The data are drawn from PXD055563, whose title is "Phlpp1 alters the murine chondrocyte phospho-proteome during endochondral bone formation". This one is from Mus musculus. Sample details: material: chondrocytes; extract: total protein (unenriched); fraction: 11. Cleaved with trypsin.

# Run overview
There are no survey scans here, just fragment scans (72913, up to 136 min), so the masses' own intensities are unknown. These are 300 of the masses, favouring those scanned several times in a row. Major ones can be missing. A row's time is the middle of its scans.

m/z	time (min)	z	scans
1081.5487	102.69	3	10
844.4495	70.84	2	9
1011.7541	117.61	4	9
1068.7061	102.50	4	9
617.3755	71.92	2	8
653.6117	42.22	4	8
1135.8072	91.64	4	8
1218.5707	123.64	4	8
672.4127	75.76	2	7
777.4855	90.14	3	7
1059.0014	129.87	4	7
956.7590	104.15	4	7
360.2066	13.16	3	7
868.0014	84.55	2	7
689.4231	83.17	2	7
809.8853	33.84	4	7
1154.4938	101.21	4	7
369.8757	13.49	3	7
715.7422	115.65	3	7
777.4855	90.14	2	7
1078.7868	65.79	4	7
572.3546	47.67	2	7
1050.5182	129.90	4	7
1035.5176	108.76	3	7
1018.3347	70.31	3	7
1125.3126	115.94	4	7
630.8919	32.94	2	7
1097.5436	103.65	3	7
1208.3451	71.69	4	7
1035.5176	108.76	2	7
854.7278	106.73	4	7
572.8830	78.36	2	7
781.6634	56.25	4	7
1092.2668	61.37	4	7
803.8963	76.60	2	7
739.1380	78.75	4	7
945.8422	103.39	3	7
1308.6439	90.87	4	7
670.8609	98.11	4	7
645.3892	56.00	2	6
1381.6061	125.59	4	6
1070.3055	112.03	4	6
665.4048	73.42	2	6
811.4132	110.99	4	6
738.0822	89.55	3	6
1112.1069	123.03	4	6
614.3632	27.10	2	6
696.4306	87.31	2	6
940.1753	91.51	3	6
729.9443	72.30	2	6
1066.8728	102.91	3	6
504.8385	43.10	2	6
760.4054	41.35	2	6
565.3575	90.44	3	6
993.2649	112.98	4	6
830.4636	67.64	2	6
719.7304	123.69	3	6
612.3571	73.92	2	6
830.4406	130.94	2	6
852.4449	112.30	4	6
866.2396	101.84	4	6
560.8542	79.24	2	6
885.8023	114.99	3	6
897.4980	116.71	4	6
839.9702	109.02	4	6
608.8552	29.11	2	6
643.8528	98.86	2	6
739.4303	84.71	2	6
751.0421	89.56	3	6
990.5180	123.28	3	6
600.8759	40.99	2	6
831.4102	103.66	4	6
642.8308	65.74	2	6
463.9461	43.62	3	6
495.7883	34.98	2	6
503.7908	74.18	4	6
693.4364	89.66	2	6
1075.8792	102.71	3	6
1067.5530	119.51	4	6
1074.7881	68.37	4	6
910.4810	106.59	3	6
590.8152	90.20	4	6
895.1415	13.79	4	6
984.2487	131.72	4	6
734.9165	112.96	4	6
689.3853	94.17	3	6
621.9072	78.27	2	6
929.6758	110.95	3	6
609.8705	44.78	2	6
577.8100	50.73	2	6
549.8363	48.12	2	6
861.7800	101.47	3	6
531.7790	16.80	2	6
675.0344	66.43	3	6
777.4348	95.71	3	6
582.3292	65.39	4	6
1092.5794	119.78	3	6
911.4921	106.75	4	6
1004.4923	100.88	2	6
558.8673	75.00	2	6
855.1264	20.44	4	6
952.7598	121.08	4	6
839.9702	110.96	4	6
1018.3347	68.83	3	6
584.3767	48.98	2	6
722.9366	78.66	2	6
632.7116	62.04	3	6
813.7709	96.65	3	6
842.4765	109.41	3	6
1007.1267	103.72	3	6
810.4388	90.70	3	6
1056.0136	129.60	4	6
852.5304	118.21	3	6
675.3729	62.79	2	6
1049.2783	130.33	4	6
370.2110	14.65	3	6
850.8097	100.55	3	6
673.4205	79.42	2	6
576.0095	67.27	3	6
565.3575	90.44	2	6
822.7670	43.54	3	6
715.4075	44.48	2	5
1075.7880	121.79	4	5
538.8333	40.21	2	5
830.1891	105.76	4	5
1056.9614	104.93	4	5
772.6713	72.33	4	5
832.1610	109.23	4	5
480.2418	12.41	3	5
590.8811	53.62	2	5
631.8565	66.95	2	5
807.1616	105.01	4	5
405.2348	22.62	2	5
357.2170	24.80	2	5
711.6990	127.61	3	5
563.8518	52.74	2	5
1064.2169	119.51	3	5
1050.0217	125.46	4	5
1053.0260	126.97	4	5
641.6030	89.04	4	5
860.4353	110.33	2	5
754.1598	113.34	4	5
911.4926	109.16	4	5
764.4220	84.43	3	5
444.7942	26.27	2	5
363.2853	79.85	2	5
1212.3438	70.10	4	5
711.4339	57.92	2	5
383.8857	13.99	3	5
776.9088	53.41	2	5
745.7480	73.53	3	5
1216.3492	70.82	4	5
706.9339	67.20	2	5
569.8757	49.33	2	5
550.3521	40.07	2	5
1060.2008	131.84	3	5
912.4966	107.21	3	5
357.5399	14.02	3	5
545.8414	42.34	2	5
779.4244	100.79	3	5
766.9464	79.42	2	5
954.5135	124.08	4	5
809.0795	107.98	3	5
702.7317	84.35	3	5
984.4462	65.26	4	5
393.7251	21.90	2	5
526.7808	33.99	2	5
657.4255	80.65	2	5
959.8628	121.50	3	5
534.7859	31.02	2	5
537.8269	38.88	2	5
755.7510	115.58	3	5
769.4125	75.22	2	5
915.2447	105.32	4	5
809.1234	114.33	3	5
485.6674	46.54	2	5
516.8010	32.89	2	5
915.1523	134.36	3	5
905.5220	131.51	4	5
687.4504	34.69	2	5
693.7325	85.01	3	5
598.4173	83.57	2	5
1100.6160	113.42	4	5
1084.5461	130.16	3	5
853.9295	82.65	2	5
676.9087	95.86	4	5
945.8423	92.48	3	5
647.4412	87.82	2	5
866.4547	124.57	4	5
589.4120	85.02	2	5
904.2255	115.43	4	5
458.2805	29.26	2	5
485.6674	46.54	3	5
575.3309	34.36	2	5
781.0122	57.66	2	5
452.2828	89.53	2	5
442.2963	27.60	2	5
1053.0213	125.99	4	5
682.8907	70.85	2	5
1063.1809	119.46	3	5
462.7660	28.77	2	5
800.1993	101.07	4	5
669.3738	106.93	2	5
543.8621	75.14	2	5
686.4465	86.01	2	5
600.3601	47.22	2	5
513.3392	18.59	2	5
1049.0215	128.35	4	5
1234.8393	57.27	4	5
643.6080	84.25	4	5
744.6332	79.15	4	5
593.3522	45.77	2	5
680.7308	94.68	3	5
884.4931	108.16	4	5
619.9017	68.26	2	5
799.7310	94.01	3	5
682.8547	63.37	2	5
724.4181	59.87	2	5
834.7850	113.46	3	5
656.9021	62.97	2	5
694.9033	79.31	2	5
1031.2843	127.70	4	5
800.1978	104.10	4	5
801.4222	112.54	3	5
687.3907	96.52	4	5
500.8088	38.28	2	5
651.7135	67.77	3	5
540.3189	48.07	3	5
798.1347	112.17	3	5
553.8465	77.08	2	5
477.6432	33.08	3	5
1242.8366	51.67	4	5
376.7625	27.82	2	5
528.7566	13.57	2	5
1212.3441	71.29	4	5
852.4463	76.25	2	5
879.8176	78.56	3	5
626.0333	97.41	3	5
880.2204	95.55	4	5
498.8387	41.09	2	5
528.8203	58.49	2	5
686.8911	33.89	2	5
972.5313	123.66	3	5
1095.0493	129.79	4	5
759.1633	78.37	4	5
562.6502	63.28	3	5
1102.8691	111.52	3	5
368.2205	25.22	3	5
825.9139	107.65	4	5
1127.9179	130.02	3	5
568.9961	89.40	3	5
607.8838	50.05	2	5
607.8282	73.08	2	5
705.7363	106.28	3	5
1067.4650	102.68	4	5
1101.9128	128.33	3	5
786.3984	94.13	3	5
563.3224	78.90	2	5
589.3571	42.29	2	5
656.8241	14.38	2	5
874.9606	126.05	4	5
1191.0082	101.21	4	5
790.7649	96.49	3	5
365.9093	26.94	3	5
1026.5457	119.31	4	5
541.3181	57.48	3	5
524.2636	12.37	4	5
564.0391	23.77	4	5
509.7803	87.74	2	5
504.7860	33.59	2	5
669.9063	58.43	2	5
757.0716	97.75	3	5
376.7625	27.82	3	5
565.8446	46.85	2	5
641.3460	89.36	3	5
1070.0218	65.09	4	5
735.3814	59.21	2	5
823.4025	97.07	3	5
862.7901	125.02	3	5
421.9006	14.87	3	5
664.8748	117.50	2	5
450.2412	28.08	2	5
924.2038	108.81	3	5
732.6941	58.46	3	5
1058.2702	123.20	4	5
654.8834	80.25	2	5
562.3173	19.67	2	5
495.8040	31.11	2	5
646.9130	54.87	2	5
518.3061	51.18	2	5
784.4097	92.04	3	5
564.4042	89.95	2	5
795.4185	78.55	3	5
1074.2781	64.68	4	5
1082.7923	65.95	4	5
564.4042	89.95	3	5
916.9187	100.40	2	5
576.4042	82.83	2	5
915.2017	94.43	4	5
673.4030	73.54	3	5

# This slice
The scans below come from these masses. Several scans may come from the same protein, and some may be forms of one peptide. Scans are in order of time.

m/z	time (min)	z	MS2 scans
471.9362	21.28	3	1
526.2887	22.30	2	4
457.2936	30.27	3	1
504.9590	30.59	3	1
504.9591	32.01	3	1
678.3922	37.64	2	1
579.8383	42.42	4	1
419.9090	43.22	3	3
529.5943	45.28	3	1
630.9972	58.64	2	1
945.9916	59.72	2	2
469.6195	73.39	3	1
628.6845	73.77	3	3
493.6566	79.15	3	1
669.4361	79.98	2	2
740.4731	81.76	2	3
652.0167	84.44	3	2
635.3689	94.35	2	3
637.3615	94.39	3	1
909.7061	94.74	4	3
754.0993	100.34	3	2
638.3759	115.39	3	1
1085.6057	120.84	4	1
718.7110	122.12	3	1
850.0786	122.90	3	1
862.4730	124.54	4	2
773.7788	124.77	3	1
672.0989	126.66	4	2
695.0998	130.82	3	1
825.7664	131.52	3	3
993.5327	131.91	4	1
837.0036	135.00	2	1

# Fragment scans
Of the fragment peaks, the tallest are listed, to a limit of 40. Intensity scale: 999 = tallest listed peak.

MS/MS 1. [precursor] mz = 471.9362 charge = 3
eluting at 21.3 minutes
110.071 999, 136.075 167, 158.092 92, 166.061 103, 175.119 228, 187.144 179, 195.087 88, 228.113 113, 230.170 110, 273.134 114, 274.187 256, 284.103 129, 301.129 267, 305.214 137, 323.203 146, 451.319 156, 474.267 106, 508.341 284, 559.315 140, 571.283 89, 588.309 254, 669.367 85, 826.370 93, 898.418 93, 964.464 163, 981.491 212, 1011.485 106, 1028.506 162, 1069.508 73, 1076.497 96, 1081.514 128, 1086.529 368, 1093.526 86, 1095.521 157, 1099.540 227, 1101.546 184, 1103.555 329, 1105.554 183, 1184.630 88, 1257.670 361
Assigned peaks:
y1 +K[TMTpro] 451.319
b2-NH3 559.315
tag ion 305.214
Proposed sequence: [TMTpro]-RDESGNK[TMTpro]
Probability correct: 0.60
Lower-ranked matches: none of these (confidence 0.40)
From: ADP-ribose pyrophosphatase, mitochondrial (Nudt9, Q8BVU5), if the peptide is right

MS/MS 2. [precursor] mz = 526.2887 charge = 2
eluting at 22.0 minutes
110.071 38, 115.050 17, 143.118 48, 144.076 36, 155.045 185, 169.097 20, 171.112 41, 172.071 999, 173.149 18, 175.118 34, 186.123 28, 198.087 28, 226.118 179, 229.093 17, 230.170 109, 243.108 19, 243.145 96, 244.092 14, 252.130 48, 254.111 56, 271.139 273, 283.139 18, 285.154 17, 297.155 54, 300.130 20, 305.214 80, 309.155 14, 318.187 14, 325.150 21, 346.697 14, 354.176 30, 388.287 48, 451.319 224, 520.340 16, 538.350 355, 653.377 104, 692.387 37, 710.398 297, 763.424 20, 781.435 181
Assigned peaks:
y1 +K[TMTpro] 451.319
y2 +S 538.350
y3 +D 653.377
y4 +G 710.398
y5 +A 781.435
b2 +GN 172.071
b3 +V 271.139
y2-H2O 520.340
y4-H2O 692.387
y4-H2O++ 346.697
y5-H2O 763.424
b2-NH3 155.045
b3-NH3 254.111
b4-NH3 325.150
a2 144.076
a3 243.145
internal VA-CO 143.118
internal VA 171.112
internal AGD 244.092
internal NVA 285.154
tag ion 305.214
Proposed sequence: GNVAGDSK[TMTpro]
Probability correct: 0.99
From: Elongation factor 1-alpha 1 (Eef1a1, P10126)

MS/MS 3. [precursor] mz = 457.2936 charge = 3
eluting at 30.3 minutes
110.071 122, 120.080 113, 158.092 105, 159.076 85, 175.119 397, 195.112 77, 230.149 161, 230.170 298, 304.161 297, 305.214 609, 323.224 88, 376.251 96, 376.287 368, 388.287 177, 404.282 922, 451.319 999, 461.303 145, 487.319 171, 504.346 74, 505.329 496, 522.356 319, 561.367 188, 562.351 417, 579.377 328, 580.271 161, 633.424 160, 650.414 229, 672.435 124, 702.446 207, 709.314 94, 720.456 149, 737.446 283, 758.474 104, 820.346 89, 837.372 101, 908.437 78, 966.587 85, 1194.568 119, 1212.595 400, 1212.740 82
Assigned peaks:
y1 +K[TMTpro] 451.319
y2 +Q 579.377
y3 +A 650.414
y4 +S 737.446
b3 +VTK[TMTpro] 633.424
b4 +S 720.456
y2-H2O 561.367
y2-NH3 562.351
b4-H2O 702.446
tag ion 305.214
Proposed sequence: VTK[TMTpro]SAQK[TMTpro]
Probability correct: 0.98
From: Elongation factor 1-alpha 1 (Eef1a1, P10126) (or a close relative)

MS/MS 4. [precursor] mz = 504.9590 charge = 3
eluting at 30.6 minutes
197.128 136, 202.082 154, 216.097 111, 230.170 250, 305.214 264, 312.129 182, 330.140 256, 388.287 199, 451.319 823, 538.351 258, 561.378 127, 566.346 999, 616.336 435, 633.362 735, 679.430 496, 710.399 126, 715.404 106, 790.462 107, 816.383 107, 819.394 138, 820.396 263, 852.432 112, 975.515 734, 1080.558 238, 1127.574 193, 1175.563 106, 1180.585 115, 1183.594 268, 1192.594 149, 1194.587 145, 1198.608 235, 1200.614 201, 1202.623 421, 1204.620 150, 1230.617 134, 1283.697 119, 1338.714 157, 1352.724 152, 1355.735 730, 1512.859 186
Against scan 2, this peptide measures about 461.29 Da heavier. The peaks in common include that scan's y1, y2 and y4. Shifted by that mass: scan 2's b2 to 633.362 (b3 here).
Assigned peaks:
y1 +K[TMTpro] 451.319
y2 +S 538.351
y4 +GD 710.399
b3 +[TMTpro]-RGN[Deamidated] 633.362
b7 975.515
b3-NH3 616.336
b4-NH3 715.404
precursor 1512.859
tag ion 305.214
Proposed sequence: [TMTpro]-RGN[Deamidated]VAGDSK[TMTpro]
Probability correct: 0.98
From: Elongation factor 1-alpha 1 (Eef1a1, P10126)

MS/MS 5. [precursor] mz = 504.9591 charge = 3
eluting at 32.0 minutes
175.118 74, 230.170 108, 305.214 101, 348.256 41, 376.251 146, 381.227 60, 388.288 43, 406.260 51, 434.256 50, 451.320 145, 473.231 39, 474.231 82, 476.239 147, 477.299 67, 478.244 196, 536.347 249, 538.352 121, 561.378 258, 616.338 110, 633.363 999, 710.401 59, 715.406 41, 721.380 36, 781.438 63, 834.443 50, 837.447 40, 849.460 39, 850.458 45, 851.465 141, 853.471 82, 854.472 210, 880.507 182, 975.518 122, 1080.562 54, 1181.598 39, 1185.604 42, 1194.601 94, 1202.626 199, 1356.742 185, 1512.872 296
Same precursor as scan 4. Shared peaks include scan 4's b3, b7, y1, y2 and y4.
Assigned peaks:
y1 +K[TMTpro] 451.320
y2 +S 538.352
y4 +GD 710.401
y5 +A 781.438
y6 +V 880.507
b3 +[TMTpro]-RGN[Deamidated] 633.363
b7 975.518
b3-NH3 616.338
b4-NH3 715.406
precursor 1512.872
tag ion 305.214
Proposed sequence: [TMTpro]-RGN[Deamidated]VAGDSK[TMTpro]
Probability correct: 0.98
From: Elongation factor 1-alpha 1 (Eef1a1, P10126)

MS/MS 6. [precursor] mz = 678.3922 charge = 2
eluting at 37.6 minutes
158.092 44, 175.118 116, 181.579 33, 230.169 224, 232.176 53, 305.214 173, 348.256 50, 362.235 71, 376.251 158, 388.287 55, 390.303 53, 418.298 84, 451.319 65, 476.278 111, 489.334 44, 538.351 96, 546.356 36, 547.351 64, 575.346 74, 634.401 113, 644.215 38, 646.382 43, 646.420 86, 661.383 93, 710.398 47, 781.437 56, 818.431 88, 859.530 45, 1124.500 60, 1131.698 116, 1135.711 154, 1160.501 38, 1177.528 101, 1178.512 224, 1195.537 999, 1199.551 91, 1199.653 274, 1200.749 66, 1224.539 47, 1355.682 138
Against scan 2, the neutral mass is about 304.21 Da heavier. Recurring here: that scan's y1, y2, y4 and y5. Shifted by that mass: scan 2's b2 to 476.278, b3 to 575.346.
Assigned peaks:
y1 +K[TMTpro] 451.319
y2 +S 538.351
y4 +GD 710.398
y5 +A 781.437
b1 +[TMTpro]-G 362.235
b2 +N 476.278
b3 +V 575.346
b4 +A 646.382
b6 +GD 818.431
a3 547.351
tag ion 305.214
Proposed sequence: [TMTpro]-GNVAGDSK[TMTpro]
Probability correct: 0.99
From: Elongation factor 1-alpha 1 (Eef1a1, P10126)

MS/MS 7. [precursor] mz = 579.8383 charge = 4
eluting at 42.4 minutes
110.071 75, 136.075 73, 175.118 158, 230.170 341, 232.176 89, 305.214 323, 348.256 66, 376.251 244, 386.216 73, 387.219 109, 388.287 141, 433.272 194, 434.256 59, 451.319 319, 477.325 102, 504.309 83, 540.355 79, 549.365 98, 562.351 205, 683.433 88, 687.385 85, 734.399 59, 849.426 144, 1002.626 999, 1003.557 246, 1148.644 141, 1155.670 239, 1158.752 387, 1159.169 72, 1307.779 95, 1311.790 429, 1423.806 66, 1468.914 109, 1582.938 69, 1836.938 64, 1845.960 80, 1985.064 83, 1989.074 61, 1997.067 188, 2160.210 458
Assigned peaks:
y1 +R 175.118
y8 1582.938
b1 +[TMTpro]-Q 433.272
b2 +A 504.309
b4 +TE 734.399
b5 +N[Deamidated] 849.426
tag ion 305.214
Proposed sequence: [TMTpro]-QATEN[Deamidated]AK[TMTpro]EEVK[TMTpro]R
Probability correct: 0.75
Lower-ranked matches: none of these (confidence 0.25)
From: Elongation factor 1-gamma (Eef1g, Q9D8N0), if the peptide is right

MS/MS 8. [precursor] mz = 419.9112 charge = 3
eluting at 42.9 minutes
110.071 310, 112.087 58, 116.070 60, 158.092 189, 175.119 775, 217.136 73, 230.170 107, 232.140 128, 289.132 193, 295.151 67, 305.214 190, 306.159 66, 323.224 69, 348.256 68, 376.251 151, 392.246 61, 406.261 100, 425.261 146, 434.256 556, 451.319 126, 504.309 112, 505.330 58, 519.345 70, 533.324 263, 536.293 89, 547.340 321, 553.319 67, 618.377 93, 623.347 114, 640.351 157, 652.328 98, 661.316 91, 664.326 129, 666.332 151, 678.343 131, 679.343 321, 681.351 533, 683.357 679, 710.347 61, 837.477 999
Assigned peaks:
y1 +R 175.119
y3 +IH 425.261
y4 +Q 553.319
y5 +S 640.351
b1 +[TMTpro]-E 434.256
b2 +L 547.340
b3 +A 618.377
y1-NH3 158.092
y2-NH3 295.151
y4-NH3 536.293
a1 406.261
a2 519.345
immonium H 110.071
immonium R-NH3 112.087
tag ion 305.214
Proposed sequence: [TMTpro]-ELASQIHR
Probability correct: 0.99
From: Probable ATP-dependent RNA helicase DDX52 (Ddx52, Q8K301)

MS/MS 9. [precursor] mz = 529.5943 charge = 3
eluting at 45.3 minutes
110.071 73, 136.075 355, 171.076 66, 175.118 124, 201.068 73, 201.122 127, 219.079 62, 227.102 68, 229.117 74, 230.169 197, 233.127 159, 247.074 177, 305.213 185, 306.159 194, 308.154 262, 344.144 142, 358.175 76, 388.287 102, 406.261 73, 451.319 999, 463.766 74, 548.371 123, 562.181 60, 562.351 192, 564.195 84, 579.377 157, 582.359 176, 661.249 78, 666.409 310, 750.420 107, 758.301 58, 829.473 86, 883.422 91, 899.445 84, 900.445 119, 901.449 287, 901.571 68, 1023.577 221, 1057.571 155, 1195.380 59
Assigned peaks:
y1 +K[TMTpro] 451.319
y2 +Q 579.377
y3 +S 666.409
y4 +Y 829.473
y5++ +P 463.766
y6 +P 1023.577
b2 +MD 247.074
b5 +STE 564.195
b6 +P 661.249
b7 +P 758.301
y2-NH3 562.351
a2 219.079
internal EP 227.102
internal PPY 358.175
immonium Y 136.075
tag ion 305.213
Proposed sequence: MDSTEPPYSQK[TMTpro]
Probability correct: 0.99
From: Elongation factor 1-alpha 1 (Eef1a1, P10126)

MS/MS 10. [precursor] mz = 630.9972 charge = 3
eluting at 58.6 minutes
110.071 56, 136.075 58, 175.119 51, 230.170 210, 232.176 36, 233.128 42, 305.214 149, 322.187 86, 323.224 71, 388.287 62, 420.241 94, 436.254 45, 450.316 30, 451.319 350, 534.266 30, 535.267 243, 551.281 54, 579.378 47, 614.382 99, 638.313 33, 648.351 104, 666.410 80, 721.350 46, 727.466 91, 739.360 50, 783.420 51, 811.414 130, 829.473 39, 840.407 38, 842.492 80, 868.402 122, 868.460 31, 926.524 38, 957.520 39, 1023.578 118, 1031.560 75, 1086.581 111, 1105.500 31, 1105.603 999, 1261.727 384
Against scan 9, this peptide measures about 304.21 Da heavier. Shared peaks include scan 9's y1, y2, y3, y4 and y6. Moved by the same mass: scan 9's b2 to 551.281, b5 to 868.402.
Assigned peaks:
y1 +K[TMTpro] 451.319
y2 +Q 579.378
y3 +S 666.410
y4 +Y 829.473
y5 +P 926.524
y6 +P 1023.578
b1 +[TMTpro]-M 436.254
b2 +D 551.281
b3 +S 638.313
b4 +T 739.360
b5 +E 868.402
b4-H2O 721.350
a5 840.407
immonium Y 136.075
tag ion 305.214
Proposed sequence: [TMTpro]-MDSTEPPYSQK[TMTpro]
Probability correct: 0.99
From: Elongation factor 1-alpha 1 (Eef1a1, P10126)

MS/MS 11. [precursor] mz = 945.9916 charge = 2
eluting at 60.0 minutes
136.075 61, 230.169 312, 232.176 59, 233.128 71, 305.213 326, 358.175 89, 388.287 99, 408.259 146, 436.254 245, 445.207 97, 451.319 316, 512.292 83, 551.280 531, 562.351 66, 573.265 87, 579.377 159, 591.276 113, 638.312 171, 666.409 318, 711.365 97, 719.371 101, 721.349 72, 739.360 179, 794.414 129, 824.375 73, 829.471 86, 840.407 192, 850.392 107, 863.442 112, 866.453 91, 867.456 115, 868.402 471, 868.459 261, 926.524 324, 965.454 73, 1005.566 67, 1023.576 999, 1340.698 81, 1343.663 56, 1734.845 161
The same neutral mass as scan 10, at another charge. Shared peaks include scan 10's b4, b5, y1, y2, y3, y4, y5 and y6.
Assigned peaks:
y1 +K[TMTpro] 451.319
y2 +Q 579.377
y3 +S 666.409
y4 +Y 829.471
y5 +P 926.524
y6 +P 1023.576
y6++ 512.292
y9 +STE 1340.698
b1 +[TMTpro]-M 436.254
b2 +D 551.280
b3 +S 638.312
b4 +T 739.360
b5 +E 868.402
b6 +P 965.454
y2-NH3 562.351
y6-H2O 1005.566
b4-H2O 721.349
b5-H2O 850.392
a1 408.259
a4 711.365
a5 840.407
internal PPY 358.175
internal PPYS 445.207
internal PPYSQ 573.265
immonium Y 136.075
tag ion 305.213
Proposed sequence: [TMTpro]-MDSTEPPYSQK[TMTpro]
Probability correct: 0.99
From: Elongation factor 1-alpha 1 (Eef1a1, P10126)

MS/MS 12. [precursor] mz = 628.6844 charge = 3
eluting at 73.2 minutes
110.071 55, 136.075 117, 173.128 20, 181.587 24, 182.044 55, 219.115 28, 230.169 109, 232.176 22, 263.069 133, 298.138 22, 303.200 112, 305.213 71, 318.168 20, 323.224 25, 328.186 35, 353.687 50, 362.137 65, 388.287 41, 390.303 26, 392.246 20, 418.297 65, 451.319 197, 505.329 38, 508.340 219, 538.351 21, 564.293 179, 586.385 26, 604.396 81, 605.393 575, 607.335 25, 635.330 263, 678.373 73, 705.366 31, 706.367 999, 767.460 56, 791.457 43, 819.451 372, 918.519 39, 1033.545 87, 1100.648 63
Assigned peaks:
y1 +K[TMTpro] 451.319
y2 +G 508.340
y3 +P 605.393
y3++ 303.200
b1 +[TMTpro]-S 392.246
b3 +GD 564.293
b4 +A 635.330
b5 +A 706.367
b6 +I 819.451
b7 +V 918.519
b8 +D 1033.545
a4 607.335
a5 678.373
a6 791.457
internal DM[Oxidation] 263.069
internal IVD 328.186
internal VDM[Oxidation] 362.137
tag ion 305.213
Proposed sequence: [TMTpro]-SGDAAIVDM[Oxidation]VPGK[TMTpro]
Probability correct: 0.99
From: Elongation factor 1-alpha 1 (Eef1a1, P10126)

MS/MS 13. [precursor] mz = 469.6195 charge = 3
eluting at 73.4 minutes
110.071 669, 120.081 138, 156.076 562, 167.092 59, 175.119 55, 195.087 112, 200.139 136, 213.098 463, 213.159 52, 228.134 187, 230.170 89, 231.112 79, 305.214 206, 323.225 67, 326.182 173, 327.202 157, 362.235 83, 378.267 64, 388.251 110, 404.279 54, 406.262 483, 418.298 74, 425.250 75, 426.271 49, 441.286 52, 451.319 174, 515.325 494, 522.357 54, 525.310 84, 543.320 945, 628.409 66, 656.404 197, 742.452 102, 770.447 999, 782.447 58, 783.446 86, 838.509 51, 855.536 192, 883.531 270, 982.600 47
Assigned peaks:
y1 +H 156.076
y2 +G 213.098
y3 +I 326.182
y4 +V 425.250
b1 +[TMTpro]-T 406.262
b2 +H 543.320
b3 +I 656.404
b4 +N 770.447
b5 +I 883.531
b6 +V 982.600
y2-H2O 195.087
b2-H2O 525.310
a1 378.267
a2 515.325
a3 628.409
a4 742.452
a5 855.536
internal IN-CO 200.139
internal IV 213.159
internal IN 228.134
internal NIV 327.202
internal NIVV 426.271
immonium H 110.071
tag ion 305.214
Proposed sequence: [TMTpro]-THINIVVIGH
Probability correct: 0.99
From: Elongation factor 1-alpha 1 (Eef1a1, P10126) (or a close relative)

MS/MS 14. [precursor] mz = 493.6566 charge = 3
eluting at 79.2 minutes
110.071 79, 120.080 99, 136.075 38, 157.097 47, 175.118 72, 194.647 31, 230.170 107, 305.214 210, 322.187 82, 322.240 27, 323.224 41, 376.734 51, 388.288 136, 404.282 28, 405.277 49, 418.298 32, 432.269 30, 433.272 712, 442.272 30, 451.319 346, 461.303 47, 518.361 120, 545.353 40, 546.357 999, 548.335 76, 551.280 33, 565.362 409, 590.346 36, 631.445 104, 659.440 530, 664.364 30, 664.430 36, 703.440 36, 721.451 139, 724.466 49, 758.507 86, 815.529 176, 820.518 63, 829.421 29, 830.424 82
Assigned peaks:
y1 +K[TMTpro] 451.319
y2 +N 565.362
y3 +V 664.430
y4 +G 721.451
y5 +V 820.518
b1 +[TMTpro]-Q 433.272
b2 +L 546.357
b3 +I 659.440
b4 +V 758.507
b5 +G 815.529
y2-NH3 548.335
y4-H2O 703.440
a1 405.277
a2 518.361
a3 631.445
internal VG 157.097
tag ion 305.214
Proposed sequence: [TMTpro]-QLIVGVNK[TMTpro]
Probability correct: 0.95
From: Elongation factor 1-alpha 1 (Eef1a1, P10126) (or a close relative)

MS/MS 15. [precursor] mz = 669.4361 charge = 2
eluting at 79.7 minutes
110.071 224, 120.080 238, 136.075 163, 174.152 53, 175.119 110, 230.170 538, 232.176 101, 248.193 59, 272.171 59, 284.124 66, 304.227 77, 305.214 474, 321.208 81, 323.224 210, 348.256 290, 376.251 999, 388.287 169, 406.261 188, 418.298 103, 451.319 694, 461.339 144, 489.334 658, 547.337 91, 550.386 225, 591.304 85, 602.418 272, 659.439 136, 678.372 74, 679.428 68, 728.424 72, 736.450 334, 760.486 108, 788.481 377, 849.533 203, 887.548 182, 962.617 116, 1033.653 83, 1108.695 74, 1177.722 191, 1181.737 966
Assigned peaks:
y1 +K[TMTpro] 451.319
y2 +V 550.386
y3 +E 679.428
y4 +G 736.450
y5 +L 849.533
y6 +I 962.617
b1 +[TMTpro]-A 376.251
b2 +I 489.334
b3 +L 602.418
b4 +G 659.439
b5 +E 788.481
b6 +V 887.548
a1 348.256
a2 461.339
a5 760.486
tag ion 305.214
Proposed sequence: [TMTpro]-AILGEVK[TMTpro]
Probability correct: 0.99
From: Elongation factor 1-gamma (Eef1g, Q9D8N0)

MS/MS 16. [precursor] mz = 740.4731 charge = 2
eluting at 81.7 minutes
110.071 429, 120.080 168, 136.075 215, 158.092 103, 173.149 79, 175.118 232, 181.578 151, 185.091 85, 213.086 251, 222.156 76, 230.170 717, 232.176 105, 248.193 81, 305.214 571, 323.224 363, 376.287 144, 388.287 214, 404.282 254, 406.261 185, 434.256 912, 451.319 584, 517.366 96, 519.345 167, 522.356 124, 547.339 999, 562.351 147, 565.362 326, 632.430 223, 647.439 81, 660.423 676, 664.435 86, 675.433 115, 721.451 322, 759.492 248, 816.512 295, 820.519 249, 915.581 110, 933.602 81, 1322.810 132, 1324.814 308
Compared with scan 14, the neutral mass is about 0.98 Da heavier. The peaks in common include scan 14's y1, y2, y3, y4 and y5. Moved by the same mass: scan 14's b1 to 434.256, b2 to 547.339, b3 to 660.423, b4 to 759.492, b5 to 816.512.
Assigned peaks:
y1 +K[TMTpro] 451.319
y2 +N 565.362
y3 +V 664.435
y4 +G 721.451
y5 +V 820.519
y6 +I 933.602
b1 +[TMTpro]-Q[Deamidated] 434.256
b2 +L 547.339
b3 +I 660.423
b4 +V 759.492
b5 +G 816.512
b6 +V 915.581
a1 406.261
a2 519.345
a3 632.430
tag ion 305.214
Proposed sequence: [TMTpro]-Q[Deamidated]LIVGVNK[TMTpro]
Probability correct: 0.98
From: Elongation factor 1-alpha 1 (Eef1a1, P10126) (or a close relative)

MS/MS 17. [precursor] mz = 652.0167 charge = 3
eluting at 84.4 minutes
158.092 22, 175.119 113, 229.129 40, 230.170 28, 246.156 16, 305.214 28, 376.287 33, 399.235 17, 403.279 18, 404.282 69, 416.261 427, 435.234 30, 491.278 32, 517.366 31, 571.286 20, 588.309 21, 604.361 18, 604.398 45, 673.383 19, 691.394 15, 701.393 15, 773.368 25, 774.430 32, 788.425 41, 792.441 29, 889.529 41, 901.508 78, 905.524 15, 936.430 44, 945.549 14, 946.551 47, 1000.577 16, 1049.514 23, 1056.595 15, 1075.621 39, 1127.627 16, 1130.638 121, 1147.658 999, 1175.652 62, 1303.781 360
Assigned peaks:
y1 +R 175.119
y3 +PY 435.234
y6 +NSH 773.368
y7 +Y 936.430
y8 +L 1049.514
b2 +[TMTpro]-GE 491.278
b3 +L 604.361
b4 +S 691.394
b5 +T 792.441
b6 +L 905.524
y1-NH3 158.092
b4-H2O 673.383
b5-H2O 774.430
tag ion 305.214
Proposed sequence: [TMTpro]-GELSTLLYNSHPYR
Probability correct: 0.90
From: GPI-anchor transamidase component PIGT (Pigt, Q8BXQ2)
Likely co-fragmented peptide: [TMTpro]-VLSIGDGIAR, 2+, precursor 652.90. Ions: y2 246.156, y4 416.261, b2 517.366, y6 588.309, b3 604.398, y7 701.393, y8 788.425, b6 889.529, y9 901.508, b7 946.551

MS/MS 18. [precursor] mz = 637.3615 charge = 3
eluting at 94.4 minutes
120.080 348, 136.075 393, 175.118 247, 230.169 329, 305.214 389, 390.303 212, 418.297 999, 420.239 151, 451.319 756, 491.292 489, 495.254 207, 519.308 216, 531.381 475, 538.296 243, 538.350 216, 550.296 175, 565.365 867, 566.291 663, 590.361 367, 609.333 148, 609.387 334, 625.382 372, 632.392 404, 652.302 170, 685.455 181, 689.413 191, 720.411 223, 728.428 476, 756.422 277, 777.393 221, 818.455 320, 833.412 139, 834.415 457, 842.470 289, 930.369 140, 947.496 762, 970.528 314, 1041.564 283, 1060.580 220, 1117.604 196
Assigned peaks:
y1 +K[TMTpro] 451.319
y2 +S 538.350
y3 +S 625.382
y4 +M 756.422
b1 +[TMTpro]-I 418.297
b2 +F 565.365
b3 +Y 728.428
b4 +N 842.470
b5 +Q 970.528
b6 +A 1041.564
a1 390.303
immonium F 120.080
immonium Y 136.075
tag ion 305.214
Proposed sequence: [TMTpro]-IFYNQAIMSSK[TMTpro]
Probability correct: 0.99
From: Methylcrotonoyl-CoA carboxylase beta chain, mitochondrial (Mccc2, Q3ULD5)
Likely co-fragmented peptide: [TMTpro]-DVIGEELIQGTK[TMTpro], 3+, precursor 637.37. Ions: b2 519.308, y3 609.387, b3 632.392, b4 689.413, b5 818.455, b6 947.496, b7 1060.580

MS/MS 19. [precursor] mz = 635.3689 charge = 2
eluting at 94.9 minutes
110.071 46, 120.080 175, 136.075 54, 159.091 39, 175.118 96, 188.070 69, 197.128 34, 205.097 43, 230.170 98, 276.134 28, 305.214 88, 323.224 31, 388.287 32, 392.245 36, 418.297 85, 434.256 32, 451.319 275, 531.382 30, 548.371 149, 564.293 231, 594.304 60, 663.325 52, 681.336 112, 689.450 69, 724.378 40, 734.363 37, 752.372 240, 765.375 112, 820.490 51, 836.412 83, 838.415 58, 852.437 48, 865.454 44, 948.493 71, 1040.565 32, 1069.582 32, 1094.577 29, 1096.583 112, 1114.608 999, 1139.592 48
Assigned peaks:
y1 +R 175.118
y7 852.437
b1 +[TMTpro]-L 418.297
b2 +I 531.382
b4 +TG 689.450
b5 +M 820.490
immonium F 120.080
tag ion 305.214
Proposed sequence: [TMTpro]-LITGMFQR
Probability correct: 0.70
Lower-ranked matches: none of these (confidence 0.30)
From: Elongation factor 1-gamma (Eef1g, Q9D8N0), if the peptide is right

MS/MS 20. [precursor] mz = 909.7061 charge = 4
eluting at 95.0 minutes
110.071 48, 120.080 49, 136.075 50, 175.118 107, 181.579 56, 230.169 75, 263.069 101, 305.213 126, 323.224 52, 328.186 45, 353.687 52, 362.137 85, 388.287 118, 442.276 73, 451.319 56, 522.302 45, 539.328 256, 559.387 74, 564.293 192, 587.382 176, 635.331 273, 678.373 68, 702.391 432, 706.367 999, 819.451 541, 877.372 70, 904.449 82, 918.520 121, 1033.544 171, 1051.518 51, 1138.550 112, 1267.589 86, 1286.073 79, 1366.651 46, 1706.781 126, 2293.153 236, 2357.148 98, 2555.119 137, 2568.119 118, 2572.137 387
Against scan 12, this peptide measures about 1751.76 Da heavier. Shared peaks include that scan's b3, b4, b5, b6, b7 and b8. Shifted by that mass: scan 12's y3 to 2357.148 (y18 here).
Assigned peaks:
y1 +R 175.118
y4 +PLG 442.276
y5 +P 539.328
y6 +Y 702.391
y8 +SD 904.449
y9 +F 1051.518
y10 +S 1138.550
y11 +E 1267.589
y12 +V 1366.651
y18 2357.148
b3 +[TMTpro]-SGD 564.293
b4 +A 635.331
b5 +A 706.367
b6 +I 819.451
b7 +V 918.520
b8 +D 1033.544
y5-NH3 522.302
y15-CH4SO 1706.781
y15-NH3++ 877.372
y18-CH4SO 2293.153
a5 678.373
internal DM[Oxidation] 263.069
internal IVD 328.186
internal VDM[Oxidation] 362.137
internal PGK[TMTpro] 587.382
immonium F 120.080
immonium Y 136.075
tag ion 305.213
Proposed sequence: [TMTpro]-SGDAAIVDM[Oxidation]VPGK[TMTpro]PM[Oxidation]C[Carbamidomethyl]VESFSDYPPLGR
Probability correct: 0.98
From: Elongation factor 1-alpha 1 (Eef1a1, P10126)

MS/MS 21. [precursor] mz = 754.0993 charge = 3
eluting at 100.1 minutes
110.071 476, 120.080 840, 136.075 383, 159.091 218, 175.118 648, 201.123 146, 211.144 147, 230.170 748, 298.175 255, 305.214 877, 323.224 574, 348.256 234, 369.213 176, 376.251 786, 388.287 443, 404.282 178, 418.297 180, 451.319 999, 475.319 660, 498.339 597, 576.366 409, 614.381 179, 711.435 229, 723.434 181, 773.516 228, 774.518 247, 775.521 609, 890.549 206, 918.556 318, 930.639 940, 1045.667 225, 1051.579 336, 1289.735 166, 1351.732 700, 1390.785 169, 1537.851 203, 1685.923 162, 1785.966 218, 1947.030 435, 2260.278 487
Assigned peaks:
y1 +R 175.118
y4 +PLL 498.339
y5 +K[TMTpro] 930.639
y6 +D 1045.667
y8 +ED 1289.735
y9 +T 1390.785
y10 +F 1537.851
y12 +TF 1785.966
b1 +[TMTpro]-A 376.251
b2 +V 475.319
b3 +T 576.366
b4 +F 723.434
a1 348.256
precursor 2260.278
immonium F 120.080
tag ion 305.214
Proposed sequence: [TMTpro]-AVTFFTEDDK[TMTpro]PLLR
Probability correct: 0.99
From: Probable ATP-dependent RNA helicase DDX52 (Ddx52, Q8K301)

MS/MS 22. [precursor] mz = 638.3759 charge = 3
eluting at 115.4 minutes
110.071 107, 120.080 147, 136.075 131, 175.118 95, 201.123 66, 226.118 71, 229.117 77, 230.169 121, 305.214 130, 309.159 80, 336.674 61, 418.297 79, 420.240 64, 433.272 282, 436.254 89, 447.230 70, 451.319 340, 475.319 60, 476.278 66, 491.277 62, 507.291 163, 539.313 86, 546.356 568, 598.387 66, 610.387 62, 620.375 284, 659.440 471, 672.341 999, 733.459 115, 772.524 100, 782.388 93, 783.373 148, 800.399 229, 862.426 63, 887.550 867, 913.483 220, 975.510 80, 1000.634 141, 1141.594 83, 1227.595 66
Assigned peaks:
y1 +R 175.118
y4 +QSG 447.230
y6 +PQ 672.341
y6++ 336.674
y7 +Q 800.399
y8 +L 913.483
y10 +DI 1141.594
b1 +[TMTpro]-Q 433.272
b2 +L 546.356
b3 +L 659.440
b4 +L 772.524
b5 +D 887.550
b6 +I 1000.634
y7-H2O 782.388
y7-NH3 783.373
internal LD-CO 201.123
internal QP 226.118
internal LD 229.117
tag ion 305.214
Proposed sequence: [TMTpro]-QLLLDILQPQQSGR
Probability correct: 0.99
From: Phosphorylase b kinase regulatory subunit beta (Phkb, Q7TSH2)

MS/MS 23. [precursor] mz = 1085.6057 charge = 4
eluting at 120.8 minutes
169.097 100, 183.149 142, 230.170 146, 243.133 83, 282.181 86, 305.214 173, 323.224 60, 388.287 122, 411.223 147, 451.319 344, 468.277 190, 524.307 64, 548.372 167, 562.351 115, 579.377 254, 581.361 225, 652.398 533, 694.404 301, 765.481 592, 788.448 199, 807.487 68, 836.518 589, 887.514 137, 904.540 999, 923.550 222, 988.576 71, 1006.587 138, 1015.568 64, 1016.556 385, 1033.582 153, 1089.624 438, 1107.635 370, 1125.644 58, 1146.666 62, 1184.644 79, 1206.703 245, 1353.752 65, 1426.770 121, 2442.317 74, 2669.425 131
Assigned peaks:
y1 +K[TMTpro] 451.319
y2 +Q 579.377
y3 +D 694.404
y4 +I 807.487
y5 +P 904.540
y6 +E 1033.582
y7 +L 1146.666
b1 +[TMTpro]-Y 468.277
b2 +I 581.361
b3 +A 652.398
b4 +I 765.481
b5 +A 836.518
b6 +S 923.550
b8 +TT 1125.644
b10 +VE 1353.752
b17 2442.317
y2-NH3 562.351
y5-NH3 887.514
y6-H2O 1015.568
y6-NH3 1016.556
b7-H2O 1006.587
b8-H2O 1107.635
b9-H2O 1206.703
internal PA 169.097
internal LE 243.133
internal PAL 282.181
internal EPAL 411.223
internal PALEL 524.307
internal EPEK[TMTpro] 788.448
tag ion 305.214
Proposed sequence: [TMTpro]-YIAIASTTVETAEPEK[TMTpro]EVEPALELLEPIDQK[TMTpro]
Probability correct: 0.99
From: Rab GDP dissociation inhibitor alpha (Gdi1, P50396)

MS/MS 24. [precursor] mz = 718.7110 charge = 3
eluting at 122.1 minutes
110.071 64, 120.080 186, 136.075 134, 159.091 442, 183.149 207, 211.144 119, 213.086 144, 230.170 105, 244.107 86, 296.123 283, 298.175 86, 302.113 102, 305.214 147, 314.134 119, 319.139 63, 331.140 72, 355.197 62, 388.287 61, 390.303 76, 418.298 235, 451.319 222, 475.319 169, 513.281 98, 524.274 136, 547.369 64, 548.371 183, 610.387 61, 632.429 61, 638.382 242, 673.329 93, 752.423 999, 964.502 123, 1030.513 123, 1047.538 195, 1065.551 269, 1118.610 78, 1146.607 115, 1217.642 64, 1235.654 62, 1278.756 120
Assigned peaks:
y2 +WN 319.139
y6 673.329
b1 +[TMTpro]-I 418.298
b2 +G 475.319
b3 +Y 638.382
b4 +N 752.423
b6 +PD 964.502
b7 +T 1065.551
b9 +VA 1235.654
y2-NH3 302.113
b7-H2O 1047.538
b8-H2O 1146.607
b9-H2O 1217.642
a1 390.303
a3 610.387
internal PI-CO 183.149
internal PI 211.144
internal PD 213.086
internal GW 244.107
internal PDT-H2O 296.123
internal PIS 298.175
internal PDT 314.134
internal SGW 331.140
internal PISG 355.197
immonium F 120.080
immonium Y 136.075
immonium W 159.091
tag ion 305.214
Proposed sequence: [TMTpro]-IGYNPDTVAFVPISGWN
Probability correct: 0.99
From: Elongation factor 1-alpha 1 (Eef1a1, P10126)

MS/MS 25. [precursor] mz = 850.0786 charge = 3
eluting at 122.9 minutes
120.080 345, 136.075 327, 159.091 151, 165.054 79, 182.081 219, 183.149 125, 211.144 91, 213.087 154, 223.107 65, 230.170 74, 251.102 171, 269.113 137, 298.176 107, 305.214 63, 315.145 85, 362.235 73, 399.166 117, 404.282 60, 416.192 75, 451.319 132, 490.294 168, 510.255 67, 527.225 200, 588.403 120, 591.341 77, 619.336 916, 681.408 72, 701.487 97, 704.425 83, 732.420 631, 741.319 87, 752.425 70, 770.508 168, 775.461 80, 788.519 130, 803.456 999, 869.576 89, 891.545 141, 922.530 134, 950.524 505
Assigned peaks:
y1 +Y 182.081
y2 +S 269.113
b1 +[TMTpro]-G 362.235
b2 +Q 490.294
b3 +E 619.336
b4 +L 732.420
b5 +A 803.456
b6 +F 950.524
y2-H2O 251.102
a3 591.341
a4 704.425
a5 775.461
a6 922.530
internal PL-CO 183.149
internal PL 211.144
internal PD 213.087
internal PLS 298.176
internal WQ 315.145
internal PDW 399.166
internal PLSPD 510.255
internal PDWQ 527.225
internal PDWQVD 741.319
immonium F 120.080
immonium Y 136.075
immonium W 159.091
tag ion 305.214
Proposed sequence: [TMTpro]-GQELAFPLSPDWQVDYESY
Probability correct: 0.90
From: Elongation factor 1-gamma (Eef1g, Q9D8N0)

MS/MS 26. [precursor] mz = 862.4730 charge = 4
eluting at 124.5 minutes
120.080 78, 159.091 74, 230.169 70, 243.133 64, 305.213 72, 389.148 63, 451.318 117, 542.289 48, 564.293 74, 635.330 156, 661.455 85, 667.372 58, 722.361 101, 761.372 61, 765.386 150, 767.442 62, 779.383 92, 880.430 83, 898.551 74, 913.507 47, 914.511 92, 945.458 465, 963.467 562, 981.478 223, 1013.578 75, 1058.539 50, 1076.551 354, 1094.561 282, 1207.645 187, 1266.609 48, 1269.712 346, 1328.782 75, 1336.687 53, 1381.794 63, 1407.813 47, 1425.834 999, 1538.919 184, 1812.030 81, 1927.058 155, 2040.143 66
Assigned peaks:
y3 +K[TMTpro]PL 661.455
y9 1328.782
y10 +P 1425.834
y11 +L 1538.919
y13 +C[Carbamidomethyl]I 1812.030
y14 +D 1927.058
y15 +L 2040.143
b3 +[TMTpro]-DGS 564.293
b4 +A 635.330
b5 +S 722.361
b6 +G 779.383
b7 +T 880.430
b8 +T 981.478
b9 +L 1094.561
b10 +L 1207.645
b11 +E 1336.687
y10-H2O 1407.813
b6-H2O 761.372
b8-H2O 963.467
b9-H2O 1076.551
internal LE 243.133
internal LDC[Carbamidomethyl] 389.148
tag ion 305.213
Proposed sequence: [TMTpro]-DGSASGTTLLEALDC[Carbamidomethyl]ILPPTRPTDK[TMTpro]PL
Probability correct: 0.99
From: Elongation factor 1-alpha 1 (Eef1a1, P10126)

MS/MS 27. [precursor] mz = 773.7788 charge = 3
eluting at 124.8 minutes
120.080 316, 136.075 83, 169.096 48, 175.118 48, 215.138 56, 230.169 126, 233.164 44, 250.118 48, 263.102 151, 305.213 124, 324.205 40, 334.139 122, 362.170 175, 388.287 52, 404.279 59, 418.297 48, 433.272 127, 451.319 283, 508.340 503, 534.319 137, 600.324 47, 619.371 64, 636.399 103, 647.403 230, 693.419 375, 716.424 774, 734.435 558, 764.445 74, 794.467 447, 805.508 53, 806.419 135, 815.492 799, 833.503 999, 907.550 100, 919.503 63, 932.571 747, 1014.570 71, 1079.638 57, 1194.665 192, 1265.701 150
Assigned peaks:
y1 +K[TMTpro] 451.319
y2 +G 508.340
y3 +Q 636.399
y4 +G 693.419
y5 +T 794.467
y6 +I 907.550
b1 +[TMTpro]-Q 433.272
b2 +T 534.319
b3 +L 647.403
b4 +S 734.435
b5 +V 833.503
b6 +V 932.571
b7 +F 1079.638
b8 +D 1194.665
b9 +A 1265.701
y3-NH3 619.371
b4-H2O 716.424
b5-H2O 815.492
a5 805.508
internal TL 215.138
internal FD 263.102
internal FDA 334.139
internal VFD 362.170
immonium F 120.080
tag ion 305.213
Proposed sequence: [TMTpro]-QTLSVVFDAFITGQGK[TMTpro]
Probability correct: 0.99
From: GPI-anchor transamidase component PIGT (Pigt, Q8BXQ2)

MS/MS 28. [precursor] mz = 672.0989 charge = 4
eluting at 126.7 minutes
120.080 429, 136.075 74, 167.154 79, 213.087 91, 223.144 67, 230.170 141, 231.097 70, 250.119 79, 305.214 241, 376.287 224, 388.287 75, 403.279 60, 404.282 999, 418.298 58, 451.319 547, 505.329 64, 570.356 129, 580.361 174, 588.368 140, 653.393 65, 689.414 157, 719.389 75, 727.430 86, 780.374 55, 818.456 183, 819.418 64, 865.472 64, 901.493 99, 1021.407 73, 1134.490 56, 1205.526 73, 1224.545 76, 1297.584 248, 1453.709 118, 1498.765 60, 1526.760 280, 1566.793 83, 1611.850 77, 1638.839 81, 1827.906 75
Assigned peaks: none made
Proposed sequence: no confident match

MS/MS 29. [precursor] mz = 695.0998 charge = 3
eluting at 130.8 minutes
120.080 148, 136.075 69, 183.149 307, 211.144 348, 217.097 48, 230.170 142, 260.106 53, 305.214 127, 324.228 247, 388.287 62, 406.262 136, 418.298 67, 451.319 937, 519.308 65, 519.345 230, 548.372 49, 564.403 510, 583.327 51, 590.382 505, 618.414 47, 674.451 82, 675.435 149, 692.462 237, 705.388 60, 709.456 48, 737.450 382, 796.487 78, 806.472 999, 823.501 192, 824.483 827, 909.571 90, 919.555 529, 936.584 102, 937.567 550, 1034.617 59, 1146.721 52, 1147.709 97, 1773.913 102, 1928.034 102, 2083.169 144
Assigned peaks:
y1 +K[TMTpro] 451.319
y2 +L 564.403
y3 +Q 692.462
y4 +M 823.501
y5 +L 936.584
y7 +PI 1146.721
b1 +[TMTpro]-T 406.262
b2 +L 519.345
b3 +A 590.382
b4 +F 737.450
b5 +S 824.483
b6 +I 937.567
b7 +P 1034.617
b8 +I 1147.709
y3-H2O 674.451
y3-NH3 675.435
b5-H2O 806.472
b6-H2O 919.555
a4 709.456
a5 796.487
a6 909.571
internal IP-CO 183.149
internal IP 211.144
internal MQ 260.106
internal IPI 324.228
internal PILMQ 583.327
immonium F 120.080
tag ion 305.214
Proposed sequence: [TMTpro]-TLAFSIPILMQLK[TMTpro]
Probability correct: 0.99
From: Probable ATP-dependent RNA helicase DDX52 (Ddx52, Q8K301)

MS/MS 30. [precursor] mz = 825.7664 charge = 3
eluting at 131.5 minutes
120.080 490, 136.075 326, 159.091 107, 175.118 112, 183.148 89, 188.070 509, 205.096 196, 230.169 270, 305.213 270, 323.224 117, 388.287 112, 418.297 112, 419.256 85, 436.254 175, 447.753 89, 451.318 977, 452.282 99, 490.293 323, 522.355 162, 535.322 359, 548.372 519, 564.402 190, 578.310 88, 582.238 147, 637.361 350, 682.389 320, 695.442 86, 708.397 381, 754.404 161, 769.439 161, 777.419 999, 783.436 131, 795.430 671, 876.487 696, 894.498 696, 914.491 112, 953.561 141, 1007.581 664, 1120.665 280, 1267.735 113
Assigned peaks:
y1 +W 205.096
b1 +[TMTpro]-N 419.256
b2 +A 490.293
b3 +F 637.361
b4 +A 708.397
b5 +S 795.430
b6 +V 894.498
b7 +I 1007.581
b8 +L 1120.665
b9 +F 1267.735
b5-H2O 777.419
b6-H2O 876.487
immonium F 120.080
immonium W 159.091
tag ion 305.213
Proposed sequence: [TMTpro]-NAFASVILFGTNNSSSISGVW
Probability correct: 0.99
From: Elongation factor 1-gamma (Eef1g, Q9D8N0)

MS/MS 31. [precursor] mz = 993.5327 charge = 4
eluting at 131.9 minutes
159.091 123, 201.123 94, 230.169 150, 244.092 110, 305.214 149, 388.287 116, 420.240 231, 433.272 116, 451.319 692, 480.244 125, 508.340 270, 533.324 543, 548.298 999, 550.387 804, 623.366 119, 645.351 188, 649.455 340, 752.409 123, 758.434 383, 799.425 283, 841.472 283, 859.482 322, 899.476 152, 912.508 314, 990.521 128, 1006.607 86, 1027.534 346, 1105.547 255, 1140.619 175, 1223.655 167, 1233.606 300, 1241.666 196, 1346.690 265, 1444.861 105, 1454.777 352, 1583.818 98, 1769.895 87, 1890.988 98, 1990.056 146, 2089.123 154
Assigned peaks:
y1 +K[TMTpro] 451.319
y2 +G 508.340
y3 +D 623.366
y4 +E 752.409
y5 +F 899.476
y7 +K[TMTpro]L 1444.861
y11 1890.988
y12 +V 1990.056
y13 +V 2089.123
b1 +[TMTpro]-Q 433.272
b2 +D 548.298
b3 +P 645.351
b5 +PG 799.425
b6 +I 912.508
b7 +D 1027.534
b8 +L 1140.619
b9 +T 1241.666
b11 +NV 1454.777
b12 +E 1583.818
b13 +W 1769.895
b9-H2O 1223.655
internal PPGID 480.244
immonium W 159.091
tag ion 305.214
Proposed sequence: [TMTpro]-QDPPGIDLTNVEWLVVDESDK[TMTpro]LFEDGK[TMTpro]
Probability correct: 0.99
From: Probable ATP-dependent RNA helicase DDX52 (Ddx52, Q8K301)
Likely co-fragmented peptide: [TMTpro]-DLPQTMDQIQDQFNDLVISDGSSLEDLVVK[TMTpro], 4+, precursor 993.52. Ions: b2 533.324, y2 550.387, y3 649.455, b4 758.434, b5 859.482, b6 990.521, y6 1006.607, b7 1105.547, b8 1233.606, b9 1346.690

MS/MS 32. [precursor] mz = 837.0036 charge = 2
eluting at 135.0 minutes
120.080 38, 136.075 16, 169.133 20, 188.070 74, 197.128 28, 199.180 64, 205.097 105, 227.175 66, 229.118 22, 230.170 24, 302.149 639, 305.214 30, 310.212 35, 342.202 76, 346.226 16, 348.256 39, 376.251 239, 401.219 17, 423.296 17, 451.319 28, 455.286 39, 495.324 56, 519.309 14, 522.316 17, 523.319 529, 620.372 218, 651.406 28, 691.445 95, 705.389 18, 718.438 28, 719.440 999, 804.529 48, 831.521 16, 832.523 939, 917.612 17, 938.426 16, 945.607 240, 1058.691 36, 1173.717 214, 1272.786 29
Assigned peaks:
y1 +W 205.097
y2 +P 302.149
y3 +V 401.219
b1 +[TMTpro]-A 376.251
b2 +F 523.319
b3 +P 620.372
b4 +V 719.440
b5 +L 832.523
b6 +L 945.607
b7 +L 1058.691
b8 +D 1173.717
b9 +V 1272.786
a1 348.256
a2 495.324
a4 691.445
a5 804.529
a6 917.612
internal PV-CO 169.133
internal PV 197.128
internal LL-CO 199.180
internal LL 227.175
internal LD 229.118
internal PVL 310.212
internal LLD 342.202
internal PVLL 423.296
internal LLLD 455.286
internal PVLLLD 651.406
immonium F 120.080
tag ion 305.214
Proposed sequence: [TMTpro]-AFPVLLLDVVPW
Probability correct: 0.99
From: GPI-anchor transamidase component PIGT (Pigt, Q8BXQ2)

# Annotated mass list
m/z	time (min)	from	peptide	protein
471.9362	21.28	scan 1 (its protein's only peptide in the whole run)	[TMTpro]-RDESGNK[TMTpro] (uncertain)	Nudt9, if the peptide is right (rests on one peptide)
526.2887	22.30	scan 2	GNVAGDSK[TMTpro]	Eef1a1
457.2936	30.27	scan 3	VTK[TMTpro]SAQK[TMTpro]	Eef1a1 (or a close relative)
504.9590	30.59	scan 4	[TMTpro]-RGN[Deamidated]VAGDSK[TMTpro]	Eef1a1
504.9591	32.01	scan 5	[TMTpro]-RGN[Deamidated]VAGDSK[TMTpro]	Eef1a1
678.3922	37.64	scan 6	[TMTpro]-GNVAGDSK[TMTpro]	Eef1a1
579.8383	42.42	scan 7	[TMTpro]-QATEN[Deamidated]AK[TMTpro]EEVK[TMTpro]R (uncertain)	Eef1g, if the peptide is right
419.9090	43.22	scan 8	[TMTpro]-ELASQIHR	Ddx52
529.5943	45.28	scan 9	MDSTEPPYSQK[TMTpro]	Eef1a1
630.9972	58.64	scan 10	[TMTpro]-MDSTEPPYSQK[TMTpro]	Eef1a1
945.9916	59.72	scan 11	[TMTpro]-MDSTEPPYSQK[TMTpro]	Eef1a1
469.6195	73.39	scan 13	[TMTpro]-THINIVVIGH	Eef1a1 (or a close relative)
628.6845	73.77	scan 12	[TMTpro]-SGDAAIVDM[Oxidation]VPGK[TMTpro]	Eef1a1
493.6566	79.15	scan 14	[TMTpro]-QLIVGVNK[TMTpro]	Eef1a1 (or a close relative)
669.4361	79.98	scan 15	[TMTpro]-AILGEVK[TMTpro]	Eef1g
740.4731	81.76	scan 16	[TMTpro]-Q[Deamidated]LIVGVNK[TMTpro]	Eef1a1 (or a close relative)
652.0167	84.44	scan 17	[TMTpro]-GELSTLLYNSHPYR	Pigt
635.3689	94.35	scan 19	[TMTpro]-LITGMFQR (uncertain)	Eef1g, if the peptide is right
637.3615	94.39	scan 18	[TMTpro]-IFYNQAIMSSK[TMTpro]	Mccc2
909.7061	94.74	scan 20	[TMTpro]-SGDAAIVDM[Oxidation]VPGK[TMTpro]PM[Oxidation]C[Carbamidomethyl]VESFSDYPPLGR	Eef1a1
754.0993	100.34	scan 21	[TMTpro]-AVTFFTEDDK[TMTpro]PLLR	Ddx52
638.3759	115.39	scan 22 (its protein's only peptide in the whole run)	[TMTpro]-QLLLDILQPQQSGR	Phkb (rests on one peptide)
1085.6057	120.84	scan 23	[TMTpro]-YIAIASTTVETAEPEK[TMTpro]EVEPALELLEPIDQK[TMTpro]	Gdi1
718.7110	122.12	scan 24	[TMTpro]-IGYNPDTVAFVPISGWN	Eef1a1
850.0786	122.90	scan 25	[TMTpro]-GQELAFPLSPDWQVDYESY	Eef1g
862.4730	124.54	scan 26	[TMTpro]-DGSASGTTLLEALDC[Carbamidomethyl]ILPPTRPTDK[TMTpro]PL	Eef1a1
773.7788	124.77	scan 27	[TMTpro]-QTLSVVFDAFITGQGK[TMTpro]	Pigt
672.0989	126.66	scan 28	unlabelled	-
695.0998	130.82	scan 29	[TMTpro]-TLAFSIPILMQLK[TMTpro]	Ddx52
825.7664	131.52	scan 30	[TMTpro]-NAFASVILFGTNNSSSISGVW	Eef1g
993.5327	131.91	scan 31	[TMTpro]-QDPPGIDLTNVEWLVVDESDK[TMTpro]LFEDGK[TMTpro]	Ddx52
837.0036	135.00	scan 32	[TMTpro]-AFPVLLLDVVPW	Pigt

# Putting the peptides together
- Scans 2, 3, 4, 5, 6, 9, 10, 11, 12, 13, 14, 16, 20, 24 and 26: 10 peptides of Elongation factor 1-alpha 1 (Eef1a1, P10126). These scans cover residues 6-15, 147-165, 181-197, 220-246, 322-330, 396-423 and 451-457 of its 462 residues. 3 of the peptides could also come from a close relative.
- Scans 8, 21, 29 and 31: 4 peptides of Probable ATP-dependent RNA helicase DDX52 (Ddx52, Q8K301). These scans cover residues 217-229, 246-253, 303-329 and 513-526 of its 598 residues.
- Scans 15, 25 and 30: 3 peptides of Elongation factor 1-gamma (Eef1g, Q9D8N0). These scans cover residues 202-208, 355-375 and 379-397 of its 437 residues. Scans 7 and 19 may belong here too.
- Scans 17, 27 and 32: 3 peptides of GPI-anchor transamidase component PIGT (Pigt, Q8BXQ2). These scans cover residues 244-259 and 370-395 of its 582 residues.